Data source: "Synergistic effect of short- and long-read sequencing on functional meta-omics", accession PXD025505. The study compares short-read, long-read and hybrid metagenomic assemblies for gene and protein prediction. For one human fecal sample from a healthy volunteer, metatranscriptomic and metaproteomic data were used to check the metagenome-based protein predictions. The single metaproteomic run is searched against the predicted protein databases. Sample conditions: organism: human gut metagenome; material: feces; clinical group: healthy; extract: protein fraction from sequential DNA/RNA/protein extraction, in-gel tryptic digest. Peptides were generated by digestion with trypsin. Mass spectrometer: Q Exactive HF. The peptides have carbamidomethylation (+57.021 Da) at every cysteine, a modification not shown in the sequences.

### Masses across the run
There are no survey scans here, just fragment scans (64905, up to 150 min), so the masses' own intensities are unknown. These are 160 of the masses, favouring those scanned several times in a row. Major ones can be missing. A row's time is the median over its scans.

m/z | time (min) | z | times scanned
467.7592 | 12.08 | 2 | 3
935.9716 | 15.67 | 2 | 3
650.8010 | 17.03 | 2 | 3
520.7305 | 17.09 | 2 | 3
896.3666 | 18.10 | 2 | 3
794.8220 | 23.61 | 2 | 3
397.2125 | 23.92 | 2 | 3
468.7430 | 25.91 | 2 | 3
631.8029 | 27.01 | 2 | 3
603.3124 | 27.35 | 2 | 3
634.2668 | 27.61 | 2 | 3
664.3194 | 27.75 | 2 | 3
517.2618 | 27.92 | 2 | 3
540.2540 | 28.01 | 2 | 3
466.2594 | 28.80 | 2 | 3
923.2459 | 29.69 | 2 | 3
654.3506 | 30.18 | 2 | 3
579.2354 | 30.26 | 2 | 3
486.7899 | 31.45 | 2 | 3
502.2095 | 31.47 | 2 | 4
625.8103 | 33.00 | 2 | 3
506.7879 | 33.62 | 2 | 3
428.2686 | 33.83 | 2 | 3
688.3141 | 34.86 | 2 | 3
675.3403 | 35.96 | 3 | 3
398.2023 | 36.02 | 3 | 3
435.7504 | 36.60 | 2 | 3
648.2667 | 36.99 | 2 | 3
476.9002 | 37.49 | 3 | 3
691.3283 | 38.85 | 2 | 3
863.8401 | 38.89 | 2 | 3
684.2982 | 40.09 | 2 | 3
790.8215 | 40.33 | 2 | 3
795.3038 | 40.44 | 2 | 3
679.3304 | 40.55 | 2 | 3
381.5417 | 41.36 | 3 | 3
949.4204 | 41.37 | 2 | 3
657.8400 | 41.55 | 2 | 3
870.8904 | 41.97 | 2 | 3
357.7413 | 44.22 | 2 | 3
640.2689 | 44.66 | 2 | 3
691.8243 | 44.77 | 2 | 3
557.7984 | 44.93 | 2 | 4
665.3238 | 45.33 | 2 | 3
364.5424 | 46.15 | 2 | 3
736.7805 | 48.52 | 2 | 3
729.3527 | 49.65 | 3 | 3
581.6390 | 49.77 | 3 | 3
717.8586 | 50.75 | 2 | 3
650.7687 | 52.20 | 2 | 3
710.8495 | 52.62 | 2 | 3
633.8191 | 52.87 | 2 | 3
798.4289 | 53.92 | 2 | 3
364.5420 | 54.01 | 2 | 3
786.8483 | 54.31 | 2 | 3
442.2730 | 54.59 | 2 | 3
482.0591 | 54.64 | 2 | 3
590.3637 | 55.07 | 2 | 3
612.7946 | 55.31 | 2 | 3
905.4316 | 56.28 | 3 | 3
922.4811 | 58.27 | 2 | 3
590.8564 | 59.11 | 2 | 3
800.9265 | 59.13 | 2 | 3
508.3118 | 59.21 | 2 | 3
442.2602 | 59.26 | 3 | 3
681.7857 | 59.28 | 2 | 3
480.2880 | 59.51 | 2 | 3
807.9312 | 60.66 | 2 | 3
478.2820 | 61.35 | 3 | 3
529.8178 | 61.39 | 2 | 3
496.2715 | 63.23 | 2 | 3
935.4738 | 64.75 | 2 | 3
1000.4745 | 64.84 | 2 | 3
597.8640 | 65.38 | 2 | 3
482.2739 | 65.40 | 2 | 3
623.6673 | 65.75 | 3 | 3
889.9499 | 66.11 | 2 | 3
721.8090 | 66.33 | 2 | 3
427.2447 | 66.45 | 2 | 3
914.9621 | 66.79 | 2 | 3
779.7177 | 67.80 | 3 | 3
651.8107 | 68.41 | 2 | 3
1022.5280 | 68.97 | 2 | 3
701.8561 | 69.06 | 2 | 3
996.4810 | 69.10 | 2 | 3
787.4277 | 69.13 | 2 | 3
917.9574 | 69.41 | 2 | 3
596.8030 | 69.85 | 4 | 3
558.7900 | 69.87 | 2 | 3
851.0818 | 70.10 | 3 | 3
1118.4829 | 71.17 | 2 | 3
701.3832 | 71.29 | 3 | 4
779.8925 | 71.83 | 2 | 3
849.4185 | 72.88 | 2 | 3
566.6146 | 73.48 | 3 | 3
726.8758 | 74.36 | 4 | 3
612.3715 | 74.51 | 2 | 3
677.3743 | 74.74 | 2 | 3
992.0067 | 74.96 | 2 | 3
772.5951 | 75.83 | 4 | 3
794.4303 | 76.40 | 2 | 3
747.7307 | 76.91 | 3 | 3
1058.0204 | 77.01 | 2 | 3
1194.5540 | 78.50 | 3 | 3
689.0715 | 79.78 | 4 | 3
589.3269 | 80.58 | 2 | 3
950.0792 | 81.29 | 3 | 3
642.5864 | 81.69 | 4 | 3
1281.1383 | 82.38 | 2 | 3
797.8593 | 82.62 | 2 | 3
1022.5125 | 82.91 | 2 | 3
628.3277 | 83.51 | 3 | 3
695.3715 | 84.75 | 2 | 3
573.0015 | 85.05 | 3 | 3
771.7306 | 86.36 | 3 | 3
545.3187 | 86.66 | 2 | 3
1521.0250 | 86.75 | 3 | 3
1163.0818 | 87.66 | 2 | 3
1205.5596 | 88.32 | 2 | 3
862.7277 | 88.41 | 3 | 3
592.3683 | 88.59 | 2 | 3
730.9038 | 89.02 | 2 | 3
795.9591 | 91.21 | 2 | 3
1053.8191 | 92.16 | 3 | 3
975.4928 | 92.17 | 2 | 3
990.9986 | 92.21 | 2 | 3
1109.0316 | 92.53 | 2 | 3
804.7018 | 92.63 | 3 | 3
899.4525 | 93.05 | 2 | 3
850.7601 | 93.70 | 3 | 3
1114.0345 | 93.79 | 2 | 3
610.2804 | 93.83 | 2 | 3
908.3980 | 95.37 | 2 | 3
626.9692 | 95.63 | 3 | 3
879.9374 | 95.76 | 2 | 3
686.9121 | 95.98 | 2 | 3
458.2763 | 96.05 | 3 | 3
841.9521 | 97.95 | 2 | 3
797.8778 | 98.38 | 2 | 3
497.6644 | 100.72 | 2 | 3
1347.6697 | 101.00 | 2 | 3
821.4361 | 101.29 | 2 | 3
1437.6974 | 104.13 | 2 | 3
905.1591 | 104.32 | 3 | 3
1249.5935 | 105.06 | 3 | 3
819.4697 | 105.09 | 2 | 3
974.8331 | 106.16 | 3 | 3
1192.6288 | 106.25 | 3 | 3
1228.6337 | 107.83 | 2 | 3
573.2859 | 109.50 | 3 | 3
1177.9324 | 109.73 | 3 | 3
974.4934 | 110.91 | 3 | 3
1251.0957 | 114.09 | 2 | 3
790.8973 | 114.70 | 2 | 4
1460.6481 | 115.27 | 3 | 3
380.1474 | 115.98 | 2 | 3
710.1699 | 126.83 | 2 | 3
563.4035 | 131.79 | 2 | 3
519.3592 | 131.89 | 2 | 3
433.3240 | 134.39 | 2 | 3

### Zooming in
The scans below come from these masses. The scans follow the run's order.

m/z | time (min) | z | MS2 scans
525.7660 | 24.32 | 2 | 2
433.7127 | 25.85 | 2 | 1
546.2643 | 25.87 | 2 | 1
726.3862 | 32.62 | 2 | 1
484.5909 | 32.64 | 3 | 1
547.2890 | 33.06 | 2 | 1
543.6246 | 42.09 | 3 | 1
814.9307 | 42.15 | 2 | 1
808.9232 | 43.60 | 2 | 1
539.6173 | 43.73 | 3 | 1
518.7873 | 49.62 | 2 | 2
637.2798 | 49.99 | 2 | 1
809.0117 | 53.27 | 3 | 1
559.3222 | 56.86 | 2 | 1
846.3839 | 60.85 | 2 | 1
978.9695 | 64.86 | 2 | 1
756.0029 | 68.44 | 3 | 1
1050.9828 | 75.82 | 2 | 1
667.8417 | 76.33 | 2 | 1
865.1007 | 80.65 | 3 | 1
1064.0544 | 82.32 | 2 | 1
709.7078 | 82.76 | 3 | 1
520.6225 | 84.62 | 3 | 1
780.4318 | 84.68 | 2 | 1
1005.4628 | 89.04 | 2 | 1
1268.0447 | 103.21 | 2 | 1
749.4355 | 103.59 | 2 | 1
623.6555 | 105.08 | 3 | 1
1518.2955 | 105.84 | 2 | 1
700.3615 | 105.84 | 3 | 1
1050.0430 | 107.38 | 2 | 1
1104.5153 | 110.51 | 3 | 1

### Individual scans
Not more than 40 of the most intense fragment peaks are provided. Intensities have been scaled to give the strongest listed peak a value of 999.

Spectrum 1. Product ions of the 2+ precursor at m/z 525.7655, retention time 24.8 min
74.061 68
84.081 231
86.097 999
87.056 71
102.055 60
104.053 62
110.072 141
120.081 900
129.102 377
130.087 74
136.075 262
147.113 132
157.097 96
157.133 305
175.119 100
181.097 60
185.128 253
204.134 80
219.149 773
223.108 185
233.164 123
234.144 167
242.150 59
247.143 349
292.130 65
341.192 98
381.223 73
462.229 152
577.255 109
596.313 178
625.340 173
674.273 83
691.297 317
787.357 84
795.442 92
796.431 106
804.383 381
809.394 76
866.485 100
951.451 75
Ranked matches: {"VFLNDNNSK": 0.99}
Fragment ions: 147.113 -> y(1); 234.144 -> y(2); 462.229 -> y(4); 577.255 -> y(5); 691.297 -> y(6); 804.383 -> y(7); 951.451 -> y(8); 247.143 -> b(2); 129.102 -> y(1)-H2O; 130.087 -> y(1)-NH3; 223.108 -> y(4)-NH3(2+); 674.273 -> y(6)-NH3; 787.357 -> y(7)-NH3; 219.149 -> a(2); 84.081 -> imm K-NH3; 86.097 -> imm L/I; 87.056 -> imm N; 120.081 -> imm F

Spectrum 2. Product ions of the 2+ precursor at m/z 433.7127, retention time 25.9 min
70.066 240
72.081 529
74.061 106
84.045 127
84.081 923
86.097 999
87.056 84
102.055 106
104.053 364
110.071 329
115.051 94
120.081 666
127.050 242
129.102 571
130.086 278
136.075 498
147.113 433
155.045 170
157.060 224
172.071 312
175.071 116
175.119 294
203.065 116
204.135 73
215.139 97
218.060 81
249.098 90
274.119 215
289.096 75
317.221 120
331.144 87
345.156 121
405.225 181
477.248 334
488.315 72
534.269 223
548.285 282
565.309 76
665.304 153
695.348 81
Ranked matches: {"GNFACGIK": 0.99}
Fragment ions: 147.113 -> y(1); 317.221 -> y(3); 477.248 -> y(4); 548.285 -> y(5); 695.348 -> y(6); 172.071 -> b(2); 129.102 -> y(1)-H2O; 130.086 -> y(1)-NH3; 155.045 -> b(2)-NH3; 289.096 -> internal ACG; 331.144 -> internal CGI; 84.081 -> imm K-NH3; 86.097 -> imm L/I; 87.056 -> imm N; 120.081 -> imm F

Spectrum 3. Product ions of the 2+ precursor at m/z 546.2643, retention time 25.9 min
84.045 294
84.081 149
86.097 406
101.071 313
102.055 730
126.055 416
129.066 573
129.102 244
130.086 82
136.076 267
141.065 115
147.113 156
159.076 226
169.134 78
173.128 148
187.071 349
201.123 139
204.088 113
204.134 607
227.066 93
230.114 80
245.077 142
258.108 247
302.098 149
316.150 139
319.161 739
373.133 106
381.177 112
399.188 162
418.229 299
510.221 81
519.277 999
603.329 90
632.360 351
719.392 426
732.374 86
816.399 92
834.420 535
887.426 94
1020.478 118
Ranked matches: {"AGEDDDTKLK": 0.85, "another sequence or form": 0.15}
Fragment ions: 147.113 -> y(1); 719.392 -> y(6); 834.420 -> y(7); 1020.478 -> y(9); 129.066 -> b(2); 258.108 -> b(3); 373.133 -> b(4); 129.102 -> y(1)-H2O; 130.086 -> y(1)-NH3; 101.071 -> a(2); 230.114 -> a(3); 302.098 -> internal GED; 84.045 -> imm E-H2O; 84.081 -> imm K-NH3; 86.097 -> imm L/I; 102.055 -> imm E

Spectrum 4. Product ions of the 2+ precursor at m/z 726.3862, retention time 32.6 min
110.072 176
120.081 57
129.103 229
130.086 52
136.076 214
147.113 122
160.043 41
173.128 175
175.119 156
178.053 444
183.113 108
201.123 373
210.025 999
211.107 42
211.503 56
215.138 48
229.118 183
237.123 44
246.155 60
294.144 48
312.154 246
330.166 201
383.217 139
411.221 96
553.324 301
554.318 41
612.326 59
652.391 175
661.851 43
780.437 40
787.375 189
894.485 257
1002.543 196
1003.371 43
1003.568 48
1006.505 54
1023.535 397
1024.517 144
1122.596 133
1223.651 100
Ranked matches: {"EVTVENQVGLHAR": 0.99}
Fragment ions: 175.119 -> y(1); 246.155 -> y(2); 383.217 -> y(3); 553.324 -> y(5); 652.391 -> y(6); 780.437 -> y(7); 894.485 -> y(8); 1023.535 -> y(9); 1122.596 -> y(10); 1223.651 -> y(11); 612.326 -> y(11)(2+); 661.851 -> y(12)(2+); 229.118 -> b(2); 330.166 -> b(3); 1006.505 -> y(9)-NH3; 211.107 -> b(2)-H2O; 312.154 -> b(3)-H2O; 411.221 -> b(4)-H2O; 201.123 -> a(2); 110.072 -> imm H

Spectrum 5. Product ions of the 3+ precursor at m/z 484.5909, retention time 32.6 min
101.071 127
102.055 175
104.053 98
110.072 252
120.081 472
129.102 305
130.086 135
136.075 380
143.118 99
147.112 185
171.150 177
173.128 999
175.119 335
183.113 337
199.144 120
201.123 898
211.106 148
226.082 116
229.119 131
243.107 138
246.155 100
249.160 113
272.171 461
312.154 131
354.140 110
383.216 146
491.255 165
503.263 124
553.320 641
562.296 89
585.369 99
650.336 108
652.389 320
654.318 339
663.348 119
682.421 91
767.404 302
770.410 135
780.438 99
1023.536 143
Same neutral mass as scan 4, in a different charge state and at about the same time. Shared peaks include scan 4's b(2), y(1), y(2), y(3), y(5), y(6), y(7) and y(9).
Ranked matches: {"EVTVENQVGLHAR": 0.99}
Fragment ions: 175.119 -> y(1); 246.155 -> y(2); 383.216 -> y(3); 553.320 -> y(5); 652.389 -> y(6); 780.438 -> y(7); 1023.536 -> y(9); 229.119 -> b(2); 503.263 -> y(9)-H2O(2+); 211.106 -> b(2)-H2O; 312.154 -> b(3)-H2O; 102.055 -> a(1); 201.123 -> a(2); 243.107 -> internal NQ; 101.071 -> imm Q; 110.072 -> imm H

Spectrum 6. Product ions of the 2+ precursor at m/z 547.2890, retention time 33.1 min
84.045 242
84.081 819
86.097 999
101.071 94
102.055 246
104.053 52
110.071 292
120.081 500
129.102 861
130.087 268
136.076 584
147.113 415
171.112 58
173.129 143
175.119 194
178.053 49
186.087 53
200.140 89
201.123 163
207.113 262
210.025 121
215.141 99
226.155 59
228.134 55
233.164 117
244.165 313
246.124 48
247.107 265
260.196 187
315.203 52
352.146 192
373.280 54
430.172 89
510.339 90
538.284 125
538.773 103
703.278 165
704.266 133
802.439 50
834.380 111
Ranked matches: {"QYEYHILK": 0.90}
Fragment ions: 147.113 -> y(1); 260.196 -> y(2); 373.280 -> y(3); 510.339 -> y(4); 802.439 -> y(6); 834.380 -> b(6); 129.102 -> y(1)-H2O; 130.087 -> y(1)-NH3; 703.278 -> b(5)-H2O; 704.266 -> b(5)-NH3; 352.146 -> b(5)-H2O(2+); 101.071 -> a(1); 538.284 -> parent-H2O(2+); 538.773 -> parent-NH3(2+); 430.172 -> internal EYH; 84.045 -> imm E-H2O; 84.081 -> imm K-NH3; 86.097 -> imm L/I; 102.055 -> imm E; 110.071 -> imm H; 136.076 -> imm Y

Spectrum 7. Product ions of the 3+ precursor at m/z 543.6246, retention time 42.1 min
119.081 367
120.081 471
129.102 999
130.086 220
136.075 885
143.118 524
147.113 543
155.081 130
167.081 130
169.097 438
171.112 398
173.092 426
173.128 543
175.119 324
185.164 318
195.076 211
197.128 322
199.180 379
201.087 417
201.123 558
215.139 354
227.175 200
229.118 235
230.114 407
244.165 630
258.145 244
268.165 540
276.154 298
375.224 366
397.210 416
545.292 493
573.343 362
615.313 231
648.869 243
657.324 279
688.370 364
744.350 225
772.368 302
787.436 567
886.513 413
Ranked matches: {"TQLGEDVVVDGVNKR": 0.90}
Fragment ions: 175.119 -> y(1); 573.343 -> y(5); 688.370 -> y(6); 787.436 -> y(7); 886.513 -> y(8); 230.114 -> b(2)

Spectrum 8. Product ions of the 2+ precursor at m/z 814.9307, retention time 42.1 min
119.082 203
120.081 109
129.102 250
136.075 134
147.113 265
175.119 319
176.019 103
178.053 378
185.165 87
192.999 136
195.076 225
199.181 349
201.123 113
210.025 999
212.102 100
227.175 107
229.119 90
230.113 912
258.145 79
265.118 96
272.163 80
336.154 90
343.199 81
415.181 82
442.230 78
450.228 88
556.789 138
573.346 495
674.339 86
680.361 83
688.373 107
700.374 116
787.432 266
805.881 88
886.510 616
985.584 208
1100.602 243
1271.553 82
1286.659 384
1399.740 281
Same neutral mass as scan 7, in a different charge state and at about the same time. Recurring here: that scan's b(2), y(1), y(5), y(6), y(7) and y(8).
Ranked matches: {"TQLGEDVVVDGVNKR": 0.99}
Fragment ions: 175.119 -> y(1); 573.346 -> y(5); 688.373 -> y(6); 787.432 -> y(7); 886.510 -> y(8); 985.584 -> y(9); 1100.602 -> y(10); 1286.659 -> y(12); 1399.740 -> y(13); 700.374 -> y(13)(2+); 230.113 -> b(2); 343.199 -> b(3); 212.102 -> b(2)-H2O; 415.181 -> internal LGED

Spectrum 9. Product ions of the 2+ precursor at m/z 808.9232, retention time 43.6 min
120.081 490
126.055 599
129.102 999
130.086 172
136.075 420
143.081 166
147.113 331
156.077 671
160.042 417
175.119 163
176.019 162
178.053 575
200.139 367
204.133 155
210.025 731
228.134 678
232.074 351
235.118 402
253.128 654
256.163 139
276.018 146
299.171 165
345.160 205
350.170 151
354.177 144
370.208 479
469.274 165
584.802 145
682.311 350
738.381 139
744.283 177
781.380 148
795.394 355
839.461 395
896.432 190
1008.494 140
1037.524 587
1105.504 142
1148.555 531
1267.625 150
Ranked matches: {"AALNVSAETGHVITPH": 0.90}
Fragment ions: 156.077 -> y(1); 253.128 -> y(2); 354.177 -> y(3); 1148.555 -> y(11); 143.081 -> b(2); 256.163 -> b(3); 370.208 -> b(4); 469.274 -> b(5); 235.118 -> y(2)-H2O; 738.381 -> b(8)-H2O; 896.432 -> b(10)-H2O; 299.171 -> internal ALN

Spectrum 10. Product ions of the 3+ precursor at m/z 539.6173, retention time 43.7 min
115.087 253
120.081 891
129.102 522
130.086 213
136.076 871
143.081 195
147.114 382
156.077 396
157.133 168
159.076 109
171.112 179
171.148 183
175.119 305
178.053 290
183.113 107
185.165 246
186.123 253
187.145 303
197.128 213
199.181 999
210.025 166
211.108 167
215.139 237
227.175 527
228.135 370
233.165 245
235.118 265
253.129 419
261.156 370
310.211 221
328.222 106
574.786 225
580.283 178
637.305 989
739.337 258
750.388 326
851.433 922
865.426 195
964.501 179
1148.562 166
The same neutral mass as scan 9, in a different charge state and at about the same time. Recurring here: that scan's b(2), y(1), y(2) and y(11).
Ranked matches: {"AALNVSAETGHVITPH": 0.80, "another sequence or form": 0.20}
Fragment ions: 156.077 -> y(1); 253.129 -> y(2); 1148.562 -> y(11); 574.786 -> y(11)(2+); 143.081 -> b(2); 235.118 -> y(2)-H2O; 115.087 -> a(2)

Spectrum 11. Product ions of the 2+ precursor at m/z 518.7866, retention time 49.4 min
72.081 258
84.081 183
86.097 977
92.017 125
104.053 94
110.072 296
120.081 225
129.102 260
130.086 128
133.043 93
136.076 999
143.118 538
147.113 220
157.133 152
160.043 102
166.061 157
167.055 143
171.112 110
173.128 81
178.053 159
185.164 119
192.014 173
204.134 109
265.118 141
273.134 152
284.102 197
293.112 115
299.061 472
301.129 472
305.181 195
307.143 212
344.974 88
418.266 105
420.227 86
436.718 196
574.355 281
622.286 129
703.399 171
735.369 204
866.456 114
Ranked matches: {"GLYEGVLTGK": 0.99}
Fragment ions: 147.113 -> y(1); 204.134 -> y(2); 305.181 -> y(3); 418.266 -> y(4); 574.355 -> y(6); 703.399 -> y(7); 866.456 -> y(8); 171.112 -> b(2); 129.102 -> y(1)-H2O; 130.086 -> y(1)-NH3; 143.118 -> a(2); 265.118 -> internal YE-CO; 293.112 -> internal YE; 72.081 -> imm V; 84.081 -> imm K-NH3; 86.097 -> imm L/I; 136.076 -> imm Y

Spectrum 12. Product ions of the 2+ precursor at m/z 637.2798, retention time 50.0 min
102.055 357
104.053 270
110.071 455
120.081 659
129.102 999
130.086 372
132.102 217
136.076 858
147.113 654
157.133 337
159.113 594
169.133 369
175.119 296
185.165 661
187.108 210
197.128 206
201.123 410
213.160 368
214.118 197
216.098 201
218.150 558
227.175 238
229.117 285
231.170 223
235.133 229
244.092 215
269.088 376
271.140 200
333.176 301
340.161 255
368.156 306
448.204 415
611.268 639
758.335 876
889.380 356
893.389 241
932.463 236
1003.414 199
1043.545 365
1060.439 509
Ranked matches: {"GGVGNMFYDDAK": 0.99}
Fragment ions: 147.113 -> y(1); 218.150 -> y(2); 333.176 -> y(3); 448.204 -> y(4); 611.268 -> y(5); 758.335 -> y(6); 889.380 -> y(7); 1003.414 -> y(8); 1060.439 -> y(9); 214.118 -> b(3); 271.140 -> b(4); 129.102 -> y(1)-H2O; 130.086 -> y(1)-NH3; 201.123 -> y(2)-NH3; 368.156 -> b(5)-NH3; 104.053 -> imm M; 120.081 -> imm F; 136.076 -> imm Y

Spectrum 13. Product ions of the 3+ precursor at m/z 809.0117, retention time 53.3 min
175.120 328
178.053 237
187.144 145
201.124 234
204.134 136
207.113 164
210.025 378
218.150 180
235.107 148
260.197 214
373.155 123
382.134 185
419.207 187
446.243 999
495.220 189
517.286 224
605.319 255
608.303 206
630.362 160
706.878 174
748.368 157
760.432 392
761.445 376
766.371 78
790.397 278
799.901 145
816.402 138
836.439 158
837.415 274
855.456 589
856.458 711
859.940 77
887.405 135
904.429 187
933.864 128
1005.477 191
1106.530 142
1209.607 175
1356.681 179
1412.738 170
Ranked matches: no peptide assigned

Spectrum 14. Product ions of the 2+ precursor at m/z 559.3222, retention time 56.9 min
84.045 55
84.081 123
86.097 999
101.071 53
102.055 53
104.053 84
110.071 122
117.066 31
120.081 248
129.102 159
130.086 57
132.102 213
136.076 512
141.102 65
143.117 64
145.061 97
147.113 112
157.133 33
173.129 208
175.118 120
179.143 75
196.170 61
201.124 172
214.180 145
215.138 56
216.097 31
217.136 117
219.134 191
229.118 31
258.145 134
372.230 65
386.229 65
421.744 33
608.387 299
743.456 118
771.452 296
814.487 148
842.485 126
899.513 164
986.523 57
Ranked matches: {"LRVPAAYAGSL": 0.99}
Fragment ions: 132.102 -> y(1); 219.134 -> y(2); 608.387 -> b(6); 771.452 -> b(7); 386.229 -> b(7)(2+); 842.485 -> b(8); 421.744 -> b(8)(2+); 899.513 -> b(9); 201.124 -> y(2)-H2O; 258.145 -> y(3)-H2O; 743.456 -> a(7); 814.487 -> a(8); 117.066 -> internal GS-CO; 145.061 -> internal GS; 216.097 -> internal AGS; 86.097 -> imm L/I; 136.076 -> imm Y

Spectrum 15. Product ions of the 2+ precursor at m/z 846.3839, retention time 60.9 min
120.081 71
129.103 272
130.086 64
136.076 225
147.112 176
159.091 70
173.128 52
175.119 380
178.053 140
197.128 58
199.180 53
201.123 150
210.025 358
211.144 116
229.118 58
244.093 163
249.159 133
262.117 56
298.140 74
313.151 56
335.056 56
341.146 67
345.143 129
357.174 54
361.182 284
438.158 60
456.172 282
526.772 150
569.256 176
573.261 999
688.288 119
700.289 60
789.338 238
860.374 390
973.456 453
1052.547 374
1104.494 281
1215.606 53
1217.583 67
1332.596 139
Ranked matches: {"ETGADLMLATDPDADR as its M+1 isotope": 0.99}
Fragment ions: 175.119 -> y(1); 361.182 -> y(3); 573.261 -> y(5); 688.288 -> y(6); 789.338 -> y(7); 860.374 -> y(8); 973.456 -> y(9); 1104.494 -> y(10); 1217.583 -> y(11); 1332.596 -> y(12); 341.146 -> b(4)-H2O; 456.172 -> b(5)-H2O; 569.256 -> b(6)-H2O; 700.289 -> b(7)-H2O; 201.123 -> internal DL-CO; 229.118 -> internal DL; 244.093 -> internal GAD; 357.174 -> internal GADL

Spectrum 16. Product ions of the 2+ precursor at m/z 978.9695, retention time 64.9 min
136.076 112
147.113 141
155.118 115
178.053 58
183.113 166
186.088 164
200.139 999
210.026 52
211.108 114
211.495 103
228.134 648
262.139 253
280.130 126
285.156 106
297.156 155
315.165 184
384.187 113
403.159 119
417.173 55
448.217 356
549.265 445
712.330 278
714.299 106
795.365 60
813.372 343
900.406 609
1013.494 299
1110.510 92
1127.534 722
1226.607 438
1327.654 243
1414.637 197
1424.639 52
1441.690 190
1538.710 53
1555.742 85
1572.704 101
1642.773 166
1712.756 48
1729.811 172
Ranked matches: {"NLSSNNTVNLSTYTWDK": 0.99}
Fragment ions: 147.113 -> y(1); 262.139 -> y(2); 448.217 -> y(3); 549.265 -> y(4); 712.330 -> y(5); 813.372 -> y(6); 900.406 -> y(7); 1013.494 -> y(8); 1127.534 -> y(9); 1226.607 -> y(10); 1327.654 -> y(11); 1441.690 -> y(12); 1555.742 -> y(13); 1642.773 -> y(14); 1729.811 -> y(15); 228.134 -> b(2); 315.165 -> b(3); 795.365 -> y(6)-H2O; 1110.510 -> y(9)-NH3; 1538.710 -> y(13)-NH3; 1712.756 -> y(15)-NH3; 211.108 -> b(2)-NH3; 297.156 -> b(3)-H2O; 384.187 -> b(4)-H2O; 714.299 -> b(7)-NH3; 200.139 -> a(2); 403.159 -> internal TWD; 417.173 -> internal SNNT; 136.076 -> imm Y

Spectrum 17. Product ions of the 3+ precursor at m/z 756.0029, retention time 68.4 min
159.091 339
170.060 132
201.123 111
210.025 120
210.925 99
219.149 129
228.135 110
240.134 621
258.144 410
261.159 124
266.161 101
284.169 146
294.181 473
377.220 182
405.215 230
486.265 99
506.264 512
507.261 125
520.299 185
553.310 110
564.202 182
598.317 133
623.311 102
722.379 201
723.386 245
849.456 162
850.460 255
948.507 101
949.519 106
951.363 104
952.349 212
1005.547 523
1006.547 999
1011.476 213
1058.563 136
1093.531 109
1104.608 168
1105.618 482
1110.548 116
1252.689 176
Ranked matches: {"QEHDAICDWVFDKDPDFK as its M+1 isotope": 0.60, "another sequence or form": 0.40}
Fragment ions: 294.181 -> y(2); 506.264 -> y(4); 1011.476 -> y(8); 1110.548 -> y(9); 1093.531 -> y(9)-NH3; 564.202 -> b(5)-NH3; 951.363 -> b(8)-H2O; 952.349 -> b(8)-NH3; 159.091 -> imm W

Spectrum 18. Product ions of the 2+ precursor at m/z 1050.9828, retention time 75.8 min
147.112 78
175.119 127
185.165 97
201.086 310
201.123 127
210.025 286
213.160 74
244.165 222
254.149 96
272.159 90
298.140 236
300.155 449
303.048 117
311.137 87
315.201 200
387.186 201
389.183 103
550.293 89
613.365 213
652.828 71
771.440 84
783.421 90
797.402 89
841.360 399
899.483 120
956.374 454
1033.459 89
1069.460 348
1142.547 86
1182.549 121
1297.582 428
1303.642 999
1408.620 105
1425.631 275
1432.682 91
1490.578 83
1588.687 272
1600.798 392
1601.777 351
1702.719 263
Ranked matches: {"AEVVNYQDLLDCGSYAGAR": 0.99}
Fragment ions: 175.119 -> y(1); 841.360 -> y(8); 956.374 -> y(9); 1069.460 -> y(10); 1182.549 -> y(11); 1297.582 -> y(12); 1425.631 -> y(13); 1588.687 -> y(14); 1702.719 -> y(15); 201.086 -> b(2); 300.155 -> b(3); 1408.620 -> y(13)-NH3; 272.159 -> a(3)

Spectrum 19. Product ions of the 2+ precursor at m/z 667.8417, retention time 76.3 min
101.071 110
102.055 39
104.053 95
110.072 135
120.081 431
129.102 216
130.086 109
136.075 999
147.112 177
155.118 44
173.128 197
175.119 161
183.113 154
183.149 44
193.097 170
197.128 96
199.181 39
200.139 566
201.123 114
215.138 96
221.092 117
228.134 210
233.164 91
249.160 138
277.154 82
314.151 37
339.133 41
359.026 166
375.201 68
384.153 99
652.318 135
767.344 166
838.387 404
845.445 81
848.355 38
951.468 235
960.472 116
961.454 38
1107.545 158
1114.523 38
Ranked matches: {"NLFDGIDHYLK": 0.90}
Fragment ions: 147.112 -> y(1); 845.445 -> y(7); 960.472 -> y(8); 1107.545 -> y(9); 228.134 -> b(2); 375.201 -> b(3); 129.102 -> y(1)-H2O; 130.086 -> y(1)-NH3; 200.139 -> a(2); 249.160 -> internal YL-CO; 277.154 -> internal YL; 110.072 -> imm H; 120.081 -> imm F; 136.075 -> imm Y

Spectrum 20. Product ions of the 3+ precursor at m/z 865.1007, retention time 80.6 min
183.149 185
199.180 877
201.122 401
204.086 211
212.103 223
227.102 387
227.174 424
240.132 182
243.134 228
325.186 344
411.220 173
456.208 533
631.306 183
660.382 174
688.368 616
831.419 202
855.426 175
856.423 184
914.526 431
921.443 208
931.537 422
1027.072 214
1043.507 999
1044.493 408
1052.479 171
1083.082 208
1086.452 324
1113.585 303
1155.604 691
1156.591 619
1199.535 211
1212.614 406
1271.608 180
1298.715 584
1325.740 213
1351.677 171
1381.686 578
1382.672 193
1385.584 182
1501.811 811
Ranked matches: {"FLHTLENMGPAPEPNLTVFYSSK as its M+1 isotope": 0.85, "another sequence or form": 0.15}
Fragment ions: 631.306 -> y(5); 831.419 -> y(7); 1155.604 -> y(10); 1381.686 -> y(12); 855.426 -> b(7); 1043.507 -> b(9); 856.423 -> b(7)+i

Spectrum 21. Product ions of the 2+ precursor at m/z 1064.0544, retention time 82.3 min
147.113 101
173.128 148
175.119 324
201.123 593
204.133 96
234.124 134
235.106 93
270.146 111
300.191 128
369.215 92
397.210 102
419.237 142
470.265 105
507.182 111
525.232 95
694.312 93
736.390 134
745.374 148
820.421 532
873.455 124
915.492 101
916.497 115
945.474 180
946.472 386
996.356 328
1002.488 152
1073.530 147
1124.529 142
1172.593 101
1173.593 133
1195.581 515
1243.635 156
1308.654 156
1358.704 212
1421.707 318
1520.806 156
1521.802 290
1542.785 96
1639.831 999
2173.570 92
Ranked matches: {"SIVSTPLADAVAEHYGVELR": 0.99}
Fragment ions: 175.119 -> y(1); 736.390 -> y(6); 873.455 -> y(7); 1002.488 -> y(8); 1073.530 -> y(9); 1172.593 -> y(10); 1243.635 -> y(11); 1542.785 -> y(14); 1639.831 -> y(15); 820.421 -> y(15)(2+); 201.123 -> b(2); 300.191 -> b(3); 369.215 -> b(4)-H2O; 470.265 -> b(5)-H2O; 173.128 -> a(2); 1173.593 -> y(10)+i

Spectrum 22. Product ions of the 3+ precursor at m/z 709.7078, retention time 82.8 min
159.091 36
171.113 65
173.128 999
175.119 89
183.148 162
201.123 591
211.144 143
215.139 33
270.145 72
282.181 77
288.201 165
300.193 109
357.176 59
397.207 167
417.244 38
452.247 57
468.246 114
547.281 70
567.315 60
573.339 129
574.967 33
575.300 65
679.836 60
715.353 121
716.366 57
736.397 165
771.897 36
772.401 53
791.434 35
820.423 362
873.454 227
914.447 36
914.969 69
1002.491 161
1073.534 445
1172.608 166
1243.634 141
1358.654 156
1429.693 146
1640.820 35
The same neutral mass as scan 21, at another charge and at about the same time. Shared peaks include that scan's y(1), y(6), y(7), y(8), y(9), y(10), y(11) and y(15)(2+).
Ranked matches: {"SIVSTPLADAVAEHYGVELR": 0.99}
Fragment ions: 175.119 -> y(1); 288.201 -> y(2); 417.244 -> y(3); 573.339 -> y(5); 736.397 -> y(6); 873.454 -> y(7); 1002.491 -> y(8); 1073.534 -> y(9); 1172.608 -> y(10); 1243.634 -> y(11); 1358.654 -> y(12); 679.836 -> y(12)(2+); 1429.693 -> y(13); 715.353 -> y(13)(2+); 771.897 -> y(14)(2+); 820.423 -> y(15)(2+); 914.447 -> y(17)(2+); 201.123 -> b(2); 300.193 -> b(3); 282.181 -> b(3)-H2O; 567.315 -> b(6)-H2O; 173.128 -> a(2); 171.113 -> internal AV; 183.148 -> internal PL-CO; 211.144 -> internal PL; 357.176 -> internal ADAV; 397.207 -> internal PLAD; 468.246 -> internal PLADA; 772.401 -> y(14)(2+)+i

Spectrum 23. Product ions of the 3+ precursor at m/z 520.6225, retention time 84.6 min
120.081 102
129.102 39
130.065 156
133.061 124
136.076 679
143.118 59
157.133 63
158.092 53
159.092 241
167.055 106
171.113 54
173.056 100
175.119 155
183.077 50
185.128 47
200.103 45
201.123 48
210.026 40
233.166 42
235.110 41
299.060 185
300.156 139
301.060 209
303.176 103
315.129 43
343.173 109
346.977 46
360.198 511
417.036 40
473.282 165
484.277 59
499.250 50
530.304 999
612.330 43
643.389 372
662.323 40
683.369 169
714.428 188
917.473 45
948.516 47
Ranked matches: unidentified

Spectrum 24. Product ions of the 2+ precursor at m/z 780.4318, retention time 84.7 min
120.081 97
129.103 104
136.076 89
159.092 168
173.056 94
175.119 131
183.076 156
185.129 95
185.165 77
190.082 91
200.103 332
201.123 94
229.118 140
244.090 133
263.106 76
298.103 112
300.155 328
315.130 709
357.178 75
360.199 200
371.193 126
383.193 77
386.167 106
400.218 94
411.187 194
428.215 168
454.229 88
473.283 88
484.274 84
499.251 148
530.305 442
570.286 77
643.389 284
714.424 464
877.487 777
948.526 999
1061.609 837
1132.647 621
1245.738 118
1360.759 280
Ranked matches: no reliable match

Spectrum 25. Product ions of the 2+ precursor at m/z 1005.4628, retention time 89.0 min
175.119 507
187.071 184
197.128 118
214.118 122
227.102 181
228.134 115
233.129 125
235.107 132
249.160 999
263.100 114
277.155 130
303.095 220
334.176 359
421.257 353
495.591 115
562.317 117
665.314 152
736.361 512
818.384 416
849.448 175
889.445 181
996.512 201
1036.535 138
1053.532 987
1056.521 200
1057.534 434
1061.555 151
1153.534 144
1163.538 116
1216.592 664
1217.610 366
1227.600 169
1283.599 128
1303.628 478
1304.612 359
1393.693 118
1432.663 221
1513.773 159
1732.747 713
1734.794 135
Ranked matches: {"YIGGGEESYGFLAEDFVR as its M+1 isotope": 0.99}
Fragment ions: 175.119 -> y(1); 421.257 -> y(3); 665.314 -> y(5); 736.361 -> y(6); 849.448 -> y(7); 996.512 -> y(8); 1053.532 -> y(9); 1216.592 -> y(10); 1303.628 -> y(11); 1432.663 -> y(12); 1732.747 -> y(16); 277.155 -> b(2); 334.176 -> b(3); 249.160 -> a(2); 187.071 -> internal GE; 228.134 -> internal IGG; 235.107 -> internal DF-CO; 263.100 -> internal DF

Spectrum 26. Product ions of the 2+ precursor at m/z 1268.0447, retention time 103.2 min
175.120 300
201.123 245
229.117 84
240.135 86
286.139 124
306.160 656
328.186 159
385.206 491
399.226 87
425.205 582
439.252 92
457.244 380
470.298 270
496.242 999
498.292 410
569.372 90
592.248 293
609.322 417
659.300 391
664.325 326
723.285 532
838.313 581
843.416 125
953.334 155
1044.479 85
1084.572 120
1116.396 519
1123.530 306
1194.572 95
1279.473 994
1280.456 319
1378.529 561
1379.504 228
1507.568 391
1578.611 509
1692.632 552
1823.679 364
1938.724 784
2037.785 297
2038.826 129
Ranked matches: {"GIVDLVDMNAEVYYDDMGNDMR": 0.99}
Fragment ions: 175.120 -> y(1); 306.160 -> y(2); 592.248 -> y(5); 723.285 -> y(6); 838.313 -> y(7); 953.334 -> y(8); 1116.396 -> y(9); 1279.473 -> y(10); 1378.529 -> y(11); 1507.568 -> y(12); 1578.611 -> y(13); 1692.632 -> y(14); 1823.679 -> y(15); 1938.724 -> y(16); 2037.785 -> y(17); 385.206 -> b(4); 498.292 -> b(5); 843.416 -> b(8); 470.298 -> a(5); 201.123 -> internal DL-CO; 229.117 -> internal DL; 328.186 -> internal IVD

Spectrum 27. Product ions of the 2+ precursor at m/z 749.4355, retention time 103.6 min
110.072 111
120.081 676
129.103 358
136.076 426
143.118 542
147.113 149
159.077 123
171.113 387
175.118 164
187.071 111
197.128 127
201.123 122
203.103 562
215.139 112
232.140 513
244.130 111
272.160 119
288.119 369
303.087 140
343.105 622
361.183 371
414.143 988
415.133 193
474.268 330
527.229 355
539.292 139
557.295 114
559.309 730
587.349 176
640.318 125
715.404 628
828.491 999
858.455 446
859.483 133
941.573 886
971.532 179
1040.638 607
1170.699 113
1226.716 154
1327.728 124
Ranked matches: {"GITGEVLLQLLEGR": 0.99}
Fragment ions: 175.118 -> y(1); 232.140 -> y(2); 361.183 -> y(3); 474.268 -> y(4); 587.349 -> y(5); 715.404 -> y(6); 828.491 -> y(7); 941.573 -> y(8); 1040.638 -> y(9); 1226.716 -> y(11); 171.113 -> b(2); 272.160 -> b(3); 557.295 -> b(6); 539.292 -> b(6)-H2O; 143.118 -> a(2); 159.077 -> internal TG; 187.071 -> internal GE; 197.128 -> internal IT-H2O; 215.139 -> internal IT; 288.119 -> internal TGE

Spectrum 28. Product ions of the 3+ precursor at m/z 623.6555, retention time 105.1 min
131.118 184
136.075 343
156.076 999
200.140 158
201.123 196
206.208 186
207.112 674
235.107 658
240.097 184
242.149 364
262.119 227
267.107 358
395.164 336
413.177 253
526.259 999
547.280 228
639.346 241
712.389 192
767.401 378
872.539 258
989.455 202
Ranked matches: {"SFLQAAQQDLGALLEQH": 0.99}
Fragment ions: 156.076 -> y(1); 413.177 -> y(3); 526.259 -> y(4); 639.346 -> y(5); 767.401 -> y(7); 235.107 -> b(2); 547.280 -> b(5); 989.455 -> b(9); 267.107 -> y(2)-NH3; 395.164 -> y(3)-H2O; 207.112 -> a(2); 242.149 -> internal LQ

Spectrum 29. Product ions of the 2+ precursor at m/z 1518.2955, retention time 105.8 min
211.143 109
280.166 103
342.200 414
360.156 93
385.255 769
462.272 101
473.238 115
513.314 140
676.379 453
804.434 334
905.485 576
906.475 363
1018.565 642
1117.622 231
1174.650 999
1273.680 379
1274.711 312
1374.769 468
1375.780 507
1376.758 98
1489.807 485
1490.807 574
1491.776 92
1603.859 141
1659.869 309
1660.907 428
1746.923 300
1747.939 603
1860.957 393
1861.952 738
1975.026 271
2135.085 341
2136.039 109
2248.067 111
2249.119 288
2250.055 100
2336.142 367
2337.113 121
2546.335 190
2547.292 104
Ranked matches: {"IIDFPLSNCIN(deam)SGIDTVGVLTQYQPLR as its M+1 isotope": 0.85, "another sequence or form": 0.15}
Fragment ions: 385.255 -> y(3); 513.314 -> y(4); 676.379 -> y(5); 804.434 -> y(6); 905.485 -> y(7); 1018.565 -> y(8); 1117.622 -> y(9); 1174.650 -> y(10); 1374.769 -> y(12); 1489.807 -> y(13); 1746.923 -> y(16); 1861.952 -> y(17); 1975.026 -> y(18); 2135.085 -> y(19); 2249.119 -> y(20); 2336.142 -> y(21); 2546.335 -> y(23); 342.200 -> b(3); 211.143 -> internal PL; 360.156 -> internal DFP; 473.238 -> internal IDFP; 1375.780 -> y(12)+i; 1490.807 -> y(13)+i; 1747.939 -> y(16)+i

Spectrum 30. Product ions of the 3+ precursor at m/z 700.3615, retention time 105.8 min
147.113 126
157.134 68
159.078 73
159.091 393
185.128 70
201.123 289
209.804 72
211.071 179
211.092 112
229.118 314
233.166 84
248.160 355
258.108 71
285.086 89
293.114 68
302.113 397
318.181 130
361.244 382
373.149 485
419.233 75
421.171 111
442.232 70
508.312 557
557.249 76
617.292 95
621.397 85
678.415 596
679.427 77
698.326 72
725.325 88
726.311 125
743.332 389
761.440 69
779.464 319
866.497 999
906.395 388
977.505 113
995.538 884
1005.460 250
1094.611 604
Ranked matches: {"WDAIGAEYVVESTGLFLTK": 0.99}
Fragment ions: 147.113 -> y(1); 248.160 -> y(2); 361.244 -> y(3); 508.312 -> y(4); 621.397 -> y(5); 678.415 -> y(6); 779.464 -> y(7); 866.497 -> y(8); 995.538 -> y(9); 1094.611 -> y(10); 302.113 -> b(2); 373.149 -> b(3); 743.332 -> b(7); 906.395 -> b(8); 1005.460 -> b(9); 725.325 -> b(7)-H2O; 157.134 -> internal AI-CO; 185.128 -> internal AI; 201.123 -> internal VE-CO; 229.118 -> internal VE; 258.108 -> internal GAE; 293.114 -> internal EY; 318.181 -> internal GLF; 421.171 -> internal GAEY; 159.091 -> imm W

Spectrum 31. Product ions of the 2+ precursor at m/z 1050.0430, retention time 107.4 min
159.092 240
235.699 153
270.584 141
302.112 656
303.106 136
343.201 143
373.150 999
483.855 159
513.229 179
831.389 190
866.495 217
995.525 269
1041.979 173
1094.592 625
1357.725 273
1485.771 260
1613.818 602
Same neutral mass as scan 30, in a different charge state, but 2 min later. Recurring here: that scan's b(2), b(3), y(8), y(9) and y(10).
Ranked matches: {"WDAIGAEYVVESTGLFLTK": 0.90}
Fragment ions: 866.495 -> y(8); 995.525 -> y(9); 1094.592 -> y(10); 1485.771 -> y(13); 1613.818 -> y(15); 302.112 -> b(2); 373.150 -> b(3); 159.092 -> imm W

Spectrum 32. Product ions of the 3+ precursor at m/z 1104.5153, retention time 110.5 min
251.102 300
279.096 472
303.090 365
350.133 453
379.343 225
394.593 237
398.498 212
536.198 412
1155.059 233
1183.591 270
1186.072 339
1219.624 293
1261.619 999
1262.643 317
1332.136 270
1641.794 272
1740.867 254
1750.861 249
Ranked matches: {"YDAADIYECPVCIVESEIHMVQALEDIK as its M+1 isotope": 0.60, "another sequence or form": 0.40}
Fragment ions: 1183.591 -> y(10); 1641.794 -> y(14); 1740.867 -> y(15); 279.096 -> b(2); 350.133 -> b(3); 536.198 -> b(5); 251.102 -> a(2)

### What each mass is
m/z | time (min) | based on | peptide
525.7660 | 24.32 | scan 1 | VFLNDNNSK
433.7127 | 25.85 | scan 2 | GNFACGIK
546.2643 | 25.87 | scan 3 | AGEDDDTKLK
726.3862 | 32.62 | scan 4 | EVTVENQVGLHAR
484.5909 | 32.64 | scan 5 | EVTVENQVGLHAR
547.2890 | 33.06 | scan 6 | QYEYHILK
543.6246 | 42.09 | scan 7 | TQLGEDVVVDGVNKR
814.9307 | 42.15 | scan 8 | TQLGEDVVVDGVNKR
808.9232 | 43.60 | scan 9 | AALNVSAETGHVITPH
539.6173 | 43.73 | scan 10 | AALNVSAETGHVITPH (uncertain)
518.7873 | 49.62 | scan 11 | GLYEGVLTGK
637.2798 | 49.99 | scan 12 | GGVGNMFYDDAK
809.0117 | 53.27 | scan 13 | unlabelled
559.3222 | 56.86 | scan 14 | LRVPAAYAGSL
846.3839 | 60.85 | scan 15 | ETGADLMLATDPDADR as its M+1 isotope
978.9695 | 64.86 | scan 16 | NLSSNNTVNLSTYTWDK
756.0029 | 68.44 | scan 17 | QEHDAICDWVFDKDPDFK as its M+1 isotope (uncertain)
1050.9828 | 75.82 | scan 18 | AEVVNYQDLLDCGSYAGAR
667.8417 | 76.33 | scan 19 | NLFDGIDHYLK
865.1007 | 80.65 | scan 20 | FLHTLENMGPAPEPNLTVFYSSK as its M+1 isotope
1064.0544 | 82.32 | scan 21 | SIVSTPLADAVAEHYGVELR
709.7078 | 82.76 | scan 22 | SIVSTPLADAVAEHYGVELR
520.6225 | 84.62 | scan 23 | unlabelled
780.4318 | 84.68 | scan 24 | unlabelled
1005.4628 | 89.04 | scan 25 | YIGGGEESYGFLAEDFVR as its M+1 isotope
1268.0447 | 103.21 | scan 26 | GIVDLVDMNAEVYYDDMGNDMR
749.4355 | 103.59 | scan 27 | GITGEVLLQLLEGR
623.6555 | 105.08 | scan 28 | SFLQAAQQDLGALLEQH
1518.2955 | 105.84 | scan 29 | IIDFPLSNCIN(deam)SGIDTVGVLTQYQPLR as its M+1 isotope
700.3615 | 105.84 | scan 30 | WDAIGAEYVVESTGLFLTK
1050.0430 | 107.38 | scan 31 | WDAIGAEYVVESTGLFLTK
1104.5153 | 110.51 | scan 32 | YDAADIYECPVCIVESEIHMVQALEDIK as its M+1 isotope (uncertain)